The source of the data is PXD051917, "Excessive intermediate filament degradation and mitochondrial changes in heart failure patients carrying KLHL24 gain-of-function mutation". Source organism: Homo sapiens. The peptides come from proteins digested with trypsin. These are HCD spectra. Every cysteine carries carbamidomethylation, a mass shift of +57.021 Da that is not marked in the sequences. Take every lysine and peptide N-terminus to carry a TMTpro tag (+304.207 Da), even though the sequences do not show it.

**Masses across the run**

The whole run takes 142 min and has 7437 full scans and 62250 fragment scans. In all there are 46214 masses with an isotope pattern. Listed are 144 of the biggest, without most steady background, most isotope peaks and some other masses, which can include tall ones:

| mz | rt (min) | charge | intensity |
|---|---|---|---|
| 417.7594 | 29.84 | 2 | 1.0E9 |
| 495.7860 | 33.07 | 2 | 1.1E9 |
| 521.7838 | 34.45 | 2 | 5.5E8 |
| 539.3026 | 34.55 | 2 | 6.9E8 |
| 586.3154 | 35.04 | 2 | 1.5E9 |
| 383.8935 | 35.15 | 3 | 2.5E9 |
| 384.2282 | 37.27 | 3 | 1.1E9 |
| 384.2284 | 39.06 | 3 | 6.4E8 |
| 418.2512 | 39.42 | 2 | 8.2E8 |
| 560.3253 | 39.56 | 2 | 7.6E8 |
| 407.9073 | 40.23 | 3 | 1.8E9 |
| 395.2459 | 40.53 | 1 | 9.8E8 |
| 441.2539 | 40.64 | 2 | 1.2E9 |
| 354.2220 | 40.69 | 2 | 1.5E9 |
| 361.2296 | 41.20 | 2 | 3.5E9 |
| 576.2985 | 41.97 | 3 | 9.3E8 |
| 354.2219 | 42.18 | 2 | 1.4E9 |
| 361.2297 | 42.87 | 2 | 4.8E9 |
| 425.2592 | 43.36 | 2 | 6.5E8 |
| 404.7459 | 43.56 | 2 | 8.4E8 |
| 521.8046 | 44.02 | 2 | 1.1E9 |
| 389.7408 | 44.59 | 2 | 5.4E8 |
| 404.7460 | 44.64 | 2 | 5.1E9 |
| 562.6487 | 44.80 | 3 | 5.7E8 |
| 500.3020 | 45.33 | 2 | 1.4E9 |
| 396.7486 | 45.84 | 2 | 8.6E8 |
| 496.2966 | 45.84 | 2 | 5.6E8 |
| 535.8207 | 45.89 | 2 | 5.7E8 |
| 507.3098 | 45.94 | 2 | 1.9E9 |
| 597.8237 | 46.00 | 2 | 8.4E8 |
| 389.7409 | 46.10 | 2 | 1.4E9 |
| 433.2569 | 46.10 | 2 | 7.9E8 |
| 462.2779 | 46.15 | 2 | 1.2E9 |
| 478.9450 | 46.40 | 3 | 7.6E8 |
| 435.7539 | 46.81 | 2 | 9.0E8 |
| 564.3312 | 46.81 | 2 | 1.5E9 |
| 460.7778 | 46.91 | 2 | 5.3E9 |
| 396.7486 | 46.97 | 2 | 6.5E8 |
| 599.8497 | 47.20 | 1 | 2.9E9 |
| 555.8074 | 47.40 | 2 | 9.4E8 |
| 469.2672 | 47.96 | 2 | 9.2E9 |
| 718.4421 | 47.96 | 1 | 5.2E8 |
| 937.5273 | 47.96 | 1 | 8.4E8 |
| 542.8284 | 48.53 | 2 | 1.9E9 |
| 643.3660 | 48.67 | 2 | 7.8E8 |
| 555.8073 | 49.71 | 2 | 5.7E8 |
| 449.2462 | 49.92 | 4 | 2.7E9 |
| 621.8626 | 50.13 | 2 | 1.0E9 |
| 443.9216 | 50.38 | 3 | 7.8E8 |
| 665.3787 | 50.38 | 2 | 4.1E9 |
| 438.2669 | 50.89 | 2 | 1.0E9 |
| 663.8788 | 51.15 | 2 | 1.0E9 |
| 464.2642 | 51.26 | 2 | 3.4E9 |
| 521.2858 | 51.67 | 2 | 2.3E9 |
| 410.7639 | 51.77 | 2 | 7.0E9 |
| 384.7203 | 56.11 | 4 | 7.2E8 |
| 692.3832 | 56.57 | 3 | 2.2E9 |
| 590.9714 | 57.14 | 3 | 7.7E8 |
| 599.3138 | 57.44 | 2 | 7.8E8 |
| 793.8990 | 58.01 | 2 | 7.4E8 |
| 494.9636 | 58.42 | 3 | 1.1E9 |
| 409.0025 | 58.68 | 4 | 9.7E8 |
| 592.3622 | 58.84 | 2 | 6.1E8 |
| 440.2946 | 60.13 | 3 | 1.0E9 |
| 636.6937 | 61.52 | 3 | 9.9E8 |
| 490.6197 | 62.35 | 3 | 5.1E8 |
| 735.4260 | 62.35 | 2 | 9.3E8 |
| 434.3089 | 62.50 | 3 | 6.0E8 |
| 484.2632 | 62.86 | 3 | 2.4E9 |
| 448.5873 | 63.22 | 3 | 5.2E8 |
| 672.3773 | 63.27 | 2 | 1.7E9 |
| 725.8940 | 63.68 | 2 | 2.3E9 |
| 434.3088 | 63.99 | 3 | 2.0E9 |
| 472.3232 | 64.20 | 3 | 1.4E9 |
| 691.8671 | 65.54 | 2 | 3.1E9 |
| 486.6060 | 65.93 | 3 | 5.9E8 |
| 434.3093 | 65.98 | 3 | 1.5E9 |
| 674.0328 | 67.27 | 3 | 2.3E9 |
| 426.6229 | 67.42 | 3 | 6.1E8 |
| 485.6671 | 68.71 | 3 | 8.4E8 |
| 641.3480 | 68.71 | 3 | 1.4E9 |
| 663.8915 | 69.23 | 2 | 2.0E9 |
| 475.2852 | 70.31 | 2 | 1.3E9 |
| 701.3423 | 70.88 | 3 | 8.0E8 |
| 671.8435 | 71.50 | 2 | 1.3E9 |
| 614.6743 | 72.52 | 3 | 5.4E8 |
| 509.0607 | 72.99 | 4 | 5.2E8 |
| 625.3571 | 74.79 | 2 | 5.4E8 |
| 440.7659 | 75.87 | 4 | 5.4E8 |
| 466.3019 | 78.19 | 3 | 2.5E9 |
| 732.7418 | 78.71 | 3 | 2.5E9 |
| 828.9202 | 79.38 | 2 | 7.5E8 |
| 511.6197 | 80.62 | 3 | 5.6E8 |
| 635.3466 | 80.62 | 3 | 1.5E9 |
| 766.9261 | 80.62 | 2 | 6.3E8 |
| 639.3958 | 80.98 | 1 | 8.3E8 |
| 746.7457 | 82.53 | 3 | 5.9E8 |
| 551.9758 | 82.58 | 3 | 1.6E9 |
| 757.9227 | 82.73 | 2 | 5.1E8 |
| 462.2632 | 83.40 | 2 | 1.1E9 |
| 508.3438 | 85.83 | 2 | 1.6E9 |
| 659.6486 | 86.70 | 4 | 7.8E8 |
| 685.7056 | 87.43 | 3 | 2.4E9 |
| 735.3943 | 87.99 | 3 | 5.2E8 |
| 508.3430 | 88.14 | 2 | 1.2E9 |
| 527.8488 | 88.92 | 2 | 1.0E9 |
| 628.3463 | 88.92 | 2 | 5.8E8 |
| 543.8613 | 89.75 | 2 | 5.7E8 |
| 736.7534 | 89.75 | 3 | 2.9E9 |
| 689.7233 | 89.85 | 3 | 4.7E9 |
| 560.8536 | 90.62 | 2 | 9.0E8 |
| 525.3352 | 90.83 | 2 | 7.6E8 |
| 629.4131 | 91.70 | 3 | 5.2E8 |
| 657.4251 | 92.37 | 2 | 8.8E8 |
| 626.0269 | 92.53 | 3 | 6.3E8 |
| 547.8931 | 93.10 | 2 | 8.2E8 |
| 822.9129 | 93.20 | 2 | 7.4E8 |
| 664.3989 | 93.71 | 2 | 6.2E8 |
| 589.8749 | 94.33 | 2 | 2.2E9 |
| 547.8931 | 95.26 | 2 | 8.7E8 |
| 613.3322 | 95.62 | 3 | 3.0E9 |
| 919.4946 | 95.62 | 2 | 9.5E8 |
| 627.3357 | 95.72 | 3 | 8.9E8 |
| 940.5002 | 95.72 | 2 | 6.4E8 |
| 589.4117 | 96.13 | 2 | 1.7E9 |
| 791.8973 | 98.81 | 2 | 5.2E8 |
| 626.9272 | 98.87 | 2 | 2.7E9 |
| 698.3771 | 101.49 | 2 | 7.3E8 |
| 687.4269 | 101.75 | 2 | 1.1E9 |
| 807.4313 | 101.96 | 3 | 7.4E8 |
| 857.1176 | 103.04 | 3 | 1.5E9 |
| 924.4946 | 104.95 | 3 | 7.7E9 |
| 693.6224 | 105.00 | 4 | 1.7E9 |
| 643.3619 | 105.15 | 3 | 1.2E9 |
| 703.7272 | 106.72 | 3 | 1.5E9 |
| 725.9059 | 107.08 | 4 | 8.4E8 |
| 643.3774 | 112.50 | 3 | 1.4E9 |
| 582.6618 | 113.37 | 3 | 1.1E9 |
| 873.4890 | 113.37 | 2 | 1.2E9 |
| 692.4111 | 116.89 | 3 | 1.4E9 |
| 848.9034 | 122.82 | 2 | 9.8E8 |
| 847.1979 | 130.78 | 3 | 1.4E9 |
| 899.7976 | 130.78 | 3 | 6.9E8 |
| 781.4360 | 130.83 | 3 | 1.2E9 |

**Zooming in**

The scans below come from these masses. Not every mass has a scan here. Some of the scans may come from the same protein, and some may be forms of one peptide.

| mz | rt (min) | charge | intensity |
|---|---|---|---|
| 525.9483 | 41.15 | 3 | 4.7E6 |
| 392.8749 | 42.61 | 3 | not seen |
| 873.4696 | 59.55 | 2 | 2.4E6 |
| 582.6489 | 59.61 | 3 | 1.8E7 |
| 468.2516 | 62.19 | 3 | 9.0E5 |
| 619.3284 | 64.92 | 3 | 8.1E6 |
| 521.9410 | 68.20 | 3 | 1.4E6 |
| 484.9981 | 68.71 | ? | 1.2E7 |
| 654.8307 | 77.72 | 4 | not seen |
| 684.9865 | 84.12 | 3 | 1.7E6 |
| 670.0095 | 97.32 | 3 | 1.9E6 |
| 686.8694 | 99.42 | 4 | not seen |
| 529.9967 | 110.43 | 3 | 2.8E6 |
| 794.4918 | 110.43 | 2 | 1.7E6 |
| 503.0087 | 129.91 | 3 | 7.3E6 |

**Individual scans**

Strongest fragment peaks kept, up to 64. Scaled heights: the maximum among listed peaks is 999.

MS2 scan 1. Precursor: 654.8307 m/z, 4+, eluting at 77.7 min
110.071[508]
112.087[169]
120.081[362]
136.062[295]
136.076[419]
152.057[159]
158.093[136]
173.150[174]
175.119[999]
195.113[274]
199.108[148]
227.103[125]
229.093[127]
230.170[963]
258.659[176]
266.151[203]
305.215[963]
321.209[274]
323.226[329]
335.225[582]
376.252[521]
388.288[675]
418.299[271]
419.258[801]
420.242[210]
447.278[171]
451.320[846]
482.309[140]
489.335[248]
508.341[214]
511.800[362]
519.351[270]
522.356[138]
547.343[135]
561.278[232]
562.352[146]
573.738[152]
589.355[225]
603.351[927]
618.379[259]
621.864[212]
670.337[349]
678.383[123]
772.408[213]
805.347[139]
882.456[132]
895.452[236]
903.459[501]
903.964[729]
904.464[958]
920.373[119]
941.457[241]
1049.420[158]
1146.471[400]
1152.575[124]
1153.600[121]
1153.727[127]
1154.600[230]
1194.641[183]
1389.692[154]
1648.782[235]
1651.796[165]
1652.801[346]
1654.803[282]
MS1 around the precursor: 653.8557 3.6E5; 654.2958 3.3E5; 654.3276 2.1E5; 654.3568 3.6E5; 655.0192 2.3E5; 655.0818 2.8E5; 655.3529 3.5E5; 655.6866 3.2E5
First choice: GGPPCKPPAPEDEDEAWR 0.90
Source protein: Protein PRRC2A (PRRC2A, P48634)
Ion assignments: 175.12: y1, 305.22: tag ion, 603.35: b6^2, 419.26: b2, 1146.47: y9, 561.28: y4, 112.09: imm. R-NH3, 1049.42: y8, 573.74: y9^2, 805.35: y6, 158.09: y1-NH3, 920.37: y7

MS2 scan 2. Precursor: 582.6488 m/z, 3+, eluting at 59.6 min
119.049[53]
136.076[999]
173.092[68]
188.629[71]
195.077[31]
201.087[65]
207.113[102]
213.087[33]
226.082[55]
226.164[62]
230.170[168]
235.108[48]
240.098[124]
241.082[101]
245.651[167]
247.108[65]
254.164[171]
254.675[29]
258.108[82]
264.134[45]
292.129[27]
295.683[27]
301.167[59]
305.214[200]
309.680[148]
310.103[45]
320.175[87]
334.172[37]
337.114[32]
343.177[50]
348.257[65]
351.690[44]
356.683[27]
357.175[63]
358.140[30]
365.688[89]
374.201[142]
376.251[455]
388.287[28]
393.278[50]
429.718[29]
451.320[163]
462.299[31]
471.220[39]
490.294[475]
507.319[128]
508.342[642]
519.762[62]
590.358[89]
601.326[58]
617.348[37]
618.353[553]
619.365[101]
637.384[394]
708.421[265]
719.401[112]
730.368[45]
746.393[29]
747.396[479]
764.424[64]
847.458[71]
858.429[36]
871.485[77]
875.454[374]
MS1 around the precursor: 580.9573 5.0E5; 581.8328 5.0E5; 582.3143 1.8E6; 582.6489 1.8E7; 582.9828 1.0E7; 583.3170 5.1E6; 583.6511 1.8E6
First choice: ANQEQYAEGK 0.99
Source protein: Mortality factor 4-like protein 1 (MORF4L1, Q9UBU8)
Ion assignments: 136.08: imm. Y, 508.34: y2, 618.35: b3, 747.40: b4, 490.29: b2, 376.25: b1, 637.38: y3, 875.45: b5, 708.42: y4, 305.21: tag ion, 451.32: y1, 240.10: int QE-H2O, 719.40: a4, 207.11: int YA-CO, 590.36: a3, 258.11: int QE, 871.49: y5, 847.46: a5, 173.09: int AE-CO, 201.09: int AE, 348.26: a1, 226.16: y1^2, 601.33: b3-NH3, 235.11: int YA, 730.37: b4-NH3, 264.13: int QY-CO, 858.43: b5-NH3, 462.30: a2, 254.68: y2^2, 292.13: int QY

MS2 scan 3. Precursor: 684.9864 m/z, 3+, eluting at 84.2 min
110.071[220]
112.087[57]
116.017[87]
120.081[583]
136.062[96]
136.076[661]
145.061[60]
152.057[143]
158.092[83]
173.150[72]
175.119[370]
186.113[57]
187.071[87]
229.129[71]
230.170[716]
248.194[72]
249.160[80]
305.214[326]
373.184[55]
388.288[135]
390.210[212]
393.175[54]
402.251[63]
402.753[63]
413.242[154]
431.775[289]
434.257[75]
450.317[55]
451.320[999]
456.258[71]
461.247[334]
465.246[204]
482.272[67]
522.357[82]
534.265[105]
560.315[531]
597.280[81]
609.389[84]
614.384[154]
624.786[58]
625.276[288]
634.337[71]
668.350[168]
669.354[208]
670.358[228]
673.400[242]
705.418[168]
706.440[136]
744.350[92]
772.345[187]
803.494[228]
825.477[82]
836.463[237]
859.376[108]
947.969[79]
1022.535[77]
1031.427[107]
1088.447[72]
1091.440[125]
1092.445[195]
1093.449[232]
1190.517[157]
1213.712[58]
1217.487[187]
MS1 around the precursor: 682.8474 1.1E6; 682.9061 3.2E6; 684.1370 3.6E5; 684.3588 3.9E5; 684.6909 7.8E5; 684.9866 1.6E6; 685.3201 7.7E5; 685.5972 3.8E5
First choice: CCFSGDGEYIVAGSAR 0.99
Source protein: Retinoblastoma-binding protein 5 (RBBP5, Q15291)
Ion assignments: 136.08: imm. Y, 120.08: imm. F, 560.32: y6, 175.12: y1, 461.25: y5, 305.21: tag ion, 625.28: b2, 673.40: y7, 836.46: y8, 390.21: y4, 465.25: b1, 772.35: b3, 1217.49: b8, 859.38: b4, 1031.43: b6, 744.35: a3, 187.07: int GE, 158.09: y1-NH3, 597.28: a2, 1022.54: y10, 1088.45: b7, 229.13: y2-NH3, 145.06: int SG, 112.09: imm. R-NH3, 373.18: y4-NH3

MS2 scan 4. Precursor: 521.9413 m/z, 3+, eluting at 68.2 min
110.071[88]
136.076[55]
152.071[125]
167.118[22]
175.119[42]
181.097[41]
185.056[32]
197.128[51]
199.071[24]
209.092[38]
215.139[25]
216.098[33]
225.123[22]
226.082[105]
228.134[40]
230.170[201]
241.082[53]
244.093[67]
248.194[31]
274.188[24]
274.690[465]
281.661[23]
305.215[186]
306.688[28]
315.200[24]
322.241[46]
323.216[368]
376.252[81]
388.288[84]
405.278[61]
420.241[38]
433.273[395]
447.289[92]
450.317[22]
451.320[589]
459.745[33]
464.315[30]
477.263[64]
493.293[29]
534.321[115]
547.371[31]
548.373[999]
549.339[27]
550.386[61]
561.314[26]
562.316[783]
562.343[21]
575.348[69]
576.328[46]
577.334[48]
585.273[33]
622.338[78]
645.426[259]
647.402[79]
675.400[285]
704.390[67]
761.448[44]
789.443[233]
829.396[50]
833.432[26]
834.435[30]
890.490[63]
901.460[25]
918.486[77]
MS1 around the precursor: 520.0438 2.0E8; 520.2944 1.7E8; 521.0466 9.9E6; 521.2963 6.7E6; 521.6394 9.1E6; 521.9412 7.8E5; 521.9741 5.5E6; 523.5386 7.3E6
First choice: TSEIPFHSEGR 0.60
Source protein: Protein C1orf43 (C1orf43, Q9BWL3), if the peptide is right
Ion assignments: 305.22: tag ion, 110.07: imm. H, 622.34: b3, 829.40: y7, 175.12: y1, 181.10: y3^2, 216.10: y4-NH3^2, 585.27: y5, 493.29: b2
Further peaks fit a co-eluting peptide: QELNEPPK (3+, m/z 521.64): 451.32: y1, 548.37: y2, 562.32: b2, 645.43: y3, 675.40: b3, 789.44: b4, 918.49: b5

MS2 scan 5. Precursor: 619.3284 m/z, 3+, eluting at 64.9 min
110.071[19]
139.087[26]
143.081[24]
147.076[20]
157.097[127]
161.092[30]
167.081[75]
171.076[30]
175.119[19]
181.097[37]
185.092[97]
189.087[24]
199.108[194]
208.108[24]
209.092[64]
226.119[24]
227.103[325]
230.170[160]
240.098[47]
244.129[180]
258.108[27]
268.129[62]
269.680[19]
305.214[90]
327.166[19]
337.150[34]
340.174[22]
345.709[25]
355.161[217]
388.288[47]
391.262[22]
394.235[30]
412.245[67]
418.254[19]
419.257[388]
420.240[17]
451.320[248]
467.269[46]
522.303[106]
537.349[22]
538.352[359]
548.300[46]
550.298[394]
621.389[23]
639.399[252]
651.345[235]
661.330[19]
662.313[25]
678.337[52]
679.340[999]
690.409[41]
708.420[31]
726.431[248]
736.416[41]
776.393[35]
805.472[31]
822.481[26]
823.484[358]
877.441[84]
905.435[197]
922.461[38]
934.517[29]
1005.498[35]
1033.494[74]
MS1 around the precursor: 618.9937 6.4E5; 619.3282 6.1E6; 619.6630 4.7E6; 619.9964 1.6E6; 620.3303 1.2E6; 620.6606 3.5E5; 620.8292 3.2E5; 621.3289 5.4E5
First choice: NMEPEQPSTSK 0.99
Source protein: Cell death regulator Aven (AVEN, Q9NQS1)
Ion assignments: 679.34: b3, 550.30: b2, 419.26: b1, 538.35: y2, 823.48: y5, 227.10: int EP, 639.40: y3, 726.43: y4, 451.32: y1, 651.35: a3, 355.16: int PEQ, 905.44: b5, 199.11: int EP-CO, 157.10: int PS-CO, 522.30: a2, 185.09: int PS, 305.21: tag ion, 877.44: a5, 167.08: int PS-H2O, 1033.49: b6, 412.25: y5^2, 209.09: int EP-H2O, 240.10: int EQ-H2O, 467.27: y6-H2O^2, 776.39: b4, 1005.50: a6, 337.15: int PEQ-H2O, 708.42: y4-H2O, 805.47: y5-H2O, 161.09: int ST-CO, 171.08: int ST-H2O, 934.52: y6-NH3, 258.11: int EQ, 662.31: b3-NH3, 226.12: int QP, 189.09: int ST, 621.39: y3-H2O, 391.26: a1, 269.68: y2^2, 661.33: b3-H2O

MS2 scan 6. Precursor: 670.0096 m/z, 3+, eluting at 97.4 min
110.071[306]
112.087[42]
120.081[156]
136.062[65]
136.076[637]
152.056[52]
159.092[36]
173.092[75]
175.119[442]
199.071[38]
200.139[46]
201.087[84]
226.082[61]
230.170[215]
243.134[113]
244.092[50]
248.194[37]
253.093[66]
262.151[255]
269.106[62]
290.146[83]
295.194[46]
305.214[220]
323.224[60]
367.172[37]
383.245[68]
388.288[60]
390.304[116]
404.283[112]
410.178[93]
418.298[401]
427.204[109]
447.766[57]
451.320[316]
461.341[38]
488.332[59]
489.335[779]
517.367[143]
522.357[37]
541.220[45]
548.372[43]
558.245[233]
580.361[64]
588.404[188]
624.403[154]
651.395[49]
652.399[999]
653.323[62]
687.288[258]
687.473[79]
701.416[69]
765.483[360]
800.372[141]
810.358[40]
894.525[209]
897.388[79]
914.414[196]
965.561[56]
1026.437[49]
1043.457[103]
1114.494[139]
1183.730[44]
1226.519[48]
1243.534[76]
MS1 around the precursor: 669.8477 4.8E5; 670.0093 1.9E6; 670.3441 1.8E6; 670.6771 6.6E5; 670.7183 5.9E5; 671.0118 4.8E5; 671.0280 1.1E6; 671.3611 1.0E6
First choice: IAYLEAENLEMHDR 0.99
Source protein: Tuftelin (TUFT1, Q9NNX1)
Ion assignments: 652.40: b3, 489.34: b2, 136.08: imm. Y, 175.12: y1, 418.30: b1, 765.48: b4, 110.07: imm. H, 687.29: y5, 558.25: y4, 305.21: tag ion, 894.53: b5, 914.41: y7, 624.40: a3, 800.37: y6, 1114.49: y9, 390.30: a1, 243.13: int LE, 427.20: y3, 1043.46: y8, 410.18: y3-NH3, 201.09: int EA, 290.15: y2, 897.39: y7-NH3, 1243.53: y10, 173.09: int EA-CO, 253.09: int HD, 269.11: int MH, 226.08: int EN-H2O, 965.56: b6, 244.09: int EN, 1026.44: y8-NH3, 1226.52: y10-NH3, 541.22: y4-NH3, 112.09: imm. R-NH3, 461.34: a2

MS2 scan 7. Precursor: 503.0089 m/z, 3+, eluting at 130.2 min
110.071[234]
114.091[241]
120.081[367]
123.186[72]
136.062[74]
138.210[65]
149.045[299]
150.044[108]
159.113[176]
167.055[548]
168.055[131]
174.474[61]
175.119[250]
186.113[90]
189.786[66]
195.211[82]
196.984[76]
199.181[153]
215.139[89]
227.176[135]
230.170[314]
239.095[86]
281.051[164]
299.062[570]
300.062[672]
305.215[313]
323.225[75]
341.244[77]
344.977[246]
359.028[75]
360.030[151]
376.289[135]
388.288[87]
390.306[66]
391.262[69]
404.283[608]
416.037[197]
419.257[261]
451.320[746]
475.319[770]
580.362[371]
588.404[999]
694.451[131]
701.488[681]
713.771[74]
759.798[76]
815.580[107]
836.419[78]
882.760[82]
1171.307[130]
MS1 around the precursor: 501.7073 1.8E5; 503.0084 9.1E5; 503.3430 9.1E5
First choice: none found

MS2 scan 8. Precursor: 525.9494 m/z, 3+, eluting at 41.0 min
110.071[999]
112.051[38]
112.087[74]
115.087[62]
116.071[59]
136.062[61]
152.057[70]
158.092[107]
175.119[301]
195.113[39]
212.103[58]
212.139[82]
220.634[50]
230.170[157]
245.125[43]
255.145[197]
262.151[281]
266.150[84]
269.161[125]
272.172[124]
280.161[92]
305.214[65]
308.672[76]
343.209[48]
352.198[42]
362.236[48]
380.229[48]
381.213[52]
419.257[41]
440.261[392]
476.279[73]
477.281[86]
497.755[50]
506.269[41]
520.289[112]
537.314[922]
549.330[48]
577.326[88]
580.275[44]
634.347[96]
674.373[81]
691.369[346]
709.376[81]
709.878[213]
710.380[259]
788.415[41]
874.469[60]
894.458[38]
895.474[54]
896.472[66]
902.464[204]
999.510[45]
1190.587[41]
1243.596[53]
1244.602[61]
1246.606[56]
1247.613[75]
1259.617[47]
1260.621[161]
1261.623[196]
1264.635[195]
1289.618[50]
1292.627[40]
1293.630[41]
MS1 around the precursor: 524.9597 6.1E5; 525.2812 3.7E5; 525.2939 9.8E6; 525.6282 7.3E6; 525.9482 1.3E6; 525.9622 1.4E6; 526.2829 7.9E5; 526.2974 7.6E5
First choice: GGGTGGPNHPPAPR 0.99
Source protein: Protein PRRC2A (PRRC2A, P48634)
Ion assignments: 110.07: imm. H, 537.31: y5, 440.26: y4, 691.37: b6, 175.12: y1, 902.46: b8, 255.15: y2-NH3, 269.16: y5^2, 272.17: y2, 520.29: y5-NH3, 158.09: y1-NH3, 634.35: b5, 577.33: b4, 266.15: int PPA, 674.37: y6, 112.09: imm. R-NH3, 476.28: b3, 305.21: tag ion, 874.47: a8, 212.10: int PN, 220.63: y4^2, 343.21: y3, 549.33: a4, 362.24: b1, 999.51: y10, 788.42: b7, 419.26: b2, 195.11: int PP

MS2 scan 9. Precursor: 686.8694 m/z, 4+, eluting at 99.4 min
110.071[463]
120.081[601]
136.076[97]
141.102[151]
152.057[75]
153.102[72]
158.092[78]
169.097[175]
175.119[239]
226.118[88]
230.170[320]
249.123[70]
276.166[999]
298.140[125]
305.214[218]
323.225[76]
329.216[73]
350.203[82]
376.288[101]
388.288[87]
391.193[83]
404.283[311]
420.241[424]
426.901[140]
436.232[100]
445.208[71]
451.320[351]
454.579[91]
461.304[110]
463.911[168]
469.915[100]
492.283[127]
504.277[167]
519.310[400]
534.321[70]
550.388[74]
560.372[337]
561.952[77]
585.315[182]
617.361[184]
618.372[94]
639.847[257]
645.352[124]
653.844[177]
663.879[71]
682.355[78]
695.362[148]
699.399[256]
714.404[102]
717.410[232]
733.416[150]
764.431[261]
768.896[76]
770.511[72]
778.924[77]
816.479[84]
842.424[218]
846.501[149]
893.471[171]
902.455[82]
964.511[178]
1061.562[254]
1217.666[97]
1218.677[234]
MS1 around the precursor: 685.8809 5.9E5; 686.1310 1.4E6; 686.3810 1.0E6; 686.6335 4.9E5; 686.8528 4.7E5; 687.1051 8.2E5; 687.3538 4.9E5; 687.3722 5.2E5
First choice: VDPTVENEETFMNRVEVK 0.90
Source protein: Mortality factor 4-like protein 1 (MORF4L1, Q9UBU8)
Ion assignments: 120.08: imm. F, 519.31: b2, 451.32: y1, 404.28: b1, 699.40: b4-H2O, 717.41: b4, 305.21: tag ion, 714.40: y9^2, 376.29: a1, 816.48: b5, 778.92: y10^2, 550.39: y2, 663.88: y8^2
Further peaks fit a co-eluting peptide: VSGQGLHEGHTFEPAEFIIDTR (4+, m/z 686.85): 175.12: y1, 276.17: y2, 391.19: y3, 504.28: y4, 617.36: y5, 733.42: b5, 764.43: y6, 846.50: b6, 893.47: y7, 964.51: y8, 1061.56: y9

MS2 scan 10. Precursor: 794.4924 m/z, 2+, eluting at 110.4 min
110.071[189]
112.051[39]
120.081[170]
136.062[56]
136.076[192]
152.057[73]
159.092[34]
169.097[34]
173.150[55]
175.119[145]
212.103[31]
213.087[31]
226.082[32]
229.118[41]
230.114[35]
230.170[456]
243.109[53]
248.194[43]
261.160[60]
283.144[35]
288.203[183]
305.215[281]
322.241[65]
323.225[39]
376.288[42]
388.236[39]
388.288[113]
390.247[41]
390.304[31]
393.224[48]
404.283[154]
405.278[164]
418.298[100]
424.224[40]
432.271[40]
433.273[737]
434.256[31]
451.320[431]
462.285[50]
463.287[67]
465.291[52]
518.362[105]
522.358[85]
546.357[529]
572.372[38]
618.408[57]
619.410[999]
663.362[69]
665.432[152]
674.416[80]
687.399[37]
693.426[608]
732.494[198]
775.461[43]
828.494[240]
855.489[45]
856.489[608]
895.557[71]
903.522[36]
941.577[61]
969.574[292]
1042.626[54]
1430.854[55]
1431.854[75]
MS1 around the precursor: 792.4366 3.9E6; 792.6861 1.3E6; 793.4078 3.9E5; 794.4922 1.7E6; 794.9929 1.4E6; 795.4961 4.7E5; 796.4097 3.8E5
First choice: QLFYLPAK 0.99
Source protein: Mortality factor 4-like protein 1 (MORF4L1, Q9UBU8)
Ion assignments: 619.41: y3, 433.27: b1, 693.43: b3, 856.49: b4, 546.36: b2, 451.32: y1, 969.57: b5, 305.22: tag ion, 828.49: a4, 732.49: y4, 136.08: imm. Y, 120.08: imm. F, 405.28: a1, 665.43: a3, 518.36: a2, 522.36: y2, 895.56: y5, 941.58: a5, 261.16: int LF, 1042.63: y6, 424.22: int LFY, 169.10: int PA

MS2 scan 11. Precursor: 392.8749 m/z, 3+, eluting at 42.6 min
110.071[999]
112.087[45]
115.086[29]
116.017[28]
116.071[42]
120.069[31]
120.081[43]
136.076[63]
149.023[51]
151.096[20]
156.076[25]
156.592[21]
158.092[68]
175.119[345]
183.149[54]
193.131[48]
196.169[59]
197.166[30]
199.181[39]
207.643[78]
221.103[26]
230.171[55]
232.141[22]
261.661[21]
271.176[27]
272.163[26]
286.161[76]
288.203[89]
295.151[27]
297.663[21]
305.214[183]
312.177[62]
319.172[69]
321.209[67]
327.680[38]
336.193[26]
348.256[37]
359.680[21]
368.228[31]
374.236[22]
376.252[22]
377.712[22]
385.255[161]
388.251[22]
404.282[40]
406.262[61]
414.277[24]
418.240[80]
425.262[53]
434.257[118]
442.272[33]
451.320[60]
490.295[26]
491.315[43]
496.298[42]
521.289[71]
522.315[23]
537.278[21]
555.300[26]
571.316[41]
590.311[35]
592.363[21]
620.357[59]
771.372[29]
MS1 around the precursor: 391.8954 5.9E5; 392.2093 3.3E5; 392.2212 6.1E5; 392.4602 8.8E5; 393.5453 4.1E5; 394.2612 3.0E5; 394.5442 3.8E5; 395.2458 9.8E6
First choice: TDCALHR 0.99
Source protein: Amyloid beta precursor protein binding family B member 2 (APBB2, Q92870)
Ion assignments: 110.07: imm. H, 175.12: y1, 305.21: tag ion, 521.29: b2, 158.09: y1-NH3, 312.18: y2, 406.26: b1, 425.26: y3, 112.09: imm. R-NH3, 496.30: y4, 295.15: y2-NH3, 156.59: y2^2
Further peaks fit a co-eluting peptide: VSEHVGSR (3+, m/z 392.22): 319.17: y3, 418.24: y4, 491.32: b2, 555.30: y5, 620.36: b3, 771.37: y7

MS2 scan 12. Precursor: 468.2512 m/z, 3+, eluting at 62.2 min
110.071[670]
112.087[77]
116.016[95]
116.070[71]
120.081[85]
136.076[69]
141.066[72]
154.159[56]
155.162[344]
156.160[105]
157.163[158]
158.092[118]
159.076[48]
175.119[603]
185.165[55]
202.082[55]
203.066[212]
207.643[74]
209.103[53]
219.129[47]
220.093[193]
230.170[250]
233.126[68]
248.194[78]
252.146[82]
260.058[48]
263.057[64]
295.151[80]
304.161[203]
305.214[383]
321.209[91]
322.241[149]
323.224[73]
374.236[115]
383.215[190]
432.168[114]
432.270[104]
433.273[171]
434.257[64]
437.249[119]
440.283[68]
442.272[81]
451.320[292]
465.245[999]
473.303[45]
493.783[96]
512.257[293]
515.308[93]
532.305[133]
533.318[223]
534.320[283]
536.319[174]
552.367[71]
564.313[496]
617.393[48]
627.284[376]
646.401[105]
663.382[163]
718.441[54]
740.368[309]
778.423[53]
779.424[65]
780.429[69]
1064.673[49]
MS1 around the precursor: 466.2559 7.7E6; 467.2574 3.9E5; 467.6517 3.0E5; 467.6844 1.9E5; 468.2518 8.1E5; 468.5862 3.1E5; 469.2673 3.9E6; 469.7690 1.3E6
First choice: CVVIDEAHR 0.99
Source protein: Chromodomain-helicase-DNA-binding protein 7 (CHD7, Q9P2D1)
Ion assignments: 465.25: b1, 110.07: imm. H, 175.12: y1, 564.31: b2, 305.21: tag ion, 627.28: y5, 740.37: y6, 512.26: y4, 383.22: y3, 536.32: a2, 663.38: b3, 437.25: a1, 158.09: y1-NH3, 295.15: y2-NH3, 112.09: imm. R-NH3, 209.10: int AH

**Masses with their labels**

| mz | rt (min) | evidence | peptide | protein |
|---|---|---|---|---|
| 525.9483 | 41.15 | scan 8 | GGGTGGPNHPPAPR | PRRC2A |
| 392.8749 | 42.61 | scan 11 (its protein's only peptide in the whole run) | TDCALHR | APBB2 (rests on one peptide) |
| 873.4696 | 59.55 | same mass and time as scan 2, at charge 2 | ANQEQYAEGK | MORF4L1 |
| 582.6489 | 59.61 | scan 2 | ANQEQYAEGK | MORF4L1 |
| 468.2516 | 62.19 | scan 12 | CVVIDEAHR | CHD7 |
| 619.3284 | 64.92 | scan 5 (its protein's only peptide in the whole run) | NMEPEQPSTSK | AVEN (rests on one peptide) |
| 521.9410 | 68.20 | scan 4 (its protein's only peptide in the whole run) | TSEIPFHSEGR (uncertain) | C1orf43, if the peptide is right (rests on one peptide) |
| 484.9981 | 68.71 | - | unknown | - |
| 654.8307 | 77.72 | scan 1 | GGPPCKPPAPEDEDEAWR | PRRC2A |
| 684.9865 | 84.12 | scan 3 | CCFSGDGEYIVAGSAR | RBBP5 |
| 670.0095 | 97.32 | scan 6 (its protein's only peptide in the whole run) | IAYLEAENLEMHDR | TUFT1 (rests on one peptide) |
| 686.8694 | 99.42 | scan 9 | VDPTVENEETFMNRVEVK | MORF4L1 |
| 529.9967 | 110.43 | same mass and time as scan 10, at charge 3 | QLFYLPAK | MORF4L1 |
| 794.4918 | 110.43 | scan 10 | QLFYLPAK | MORF4L1 |
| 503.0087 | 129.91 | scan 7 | unknown | - |

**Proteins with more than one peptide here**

- Scans 1 and 8: 2 peptides of Protein PRRC2A (PRRC2A, P48634). These scans cover residues 433-450 and 1067-1080 of its 2157 residues.
- Scans 2, 9 and 10: 3 peptides of Mortality factor 4-like protein 1 (MORF4L1, Q9UBU8). These scans cover residues 118-127, 179-196 and 219-226 of its 362 residues.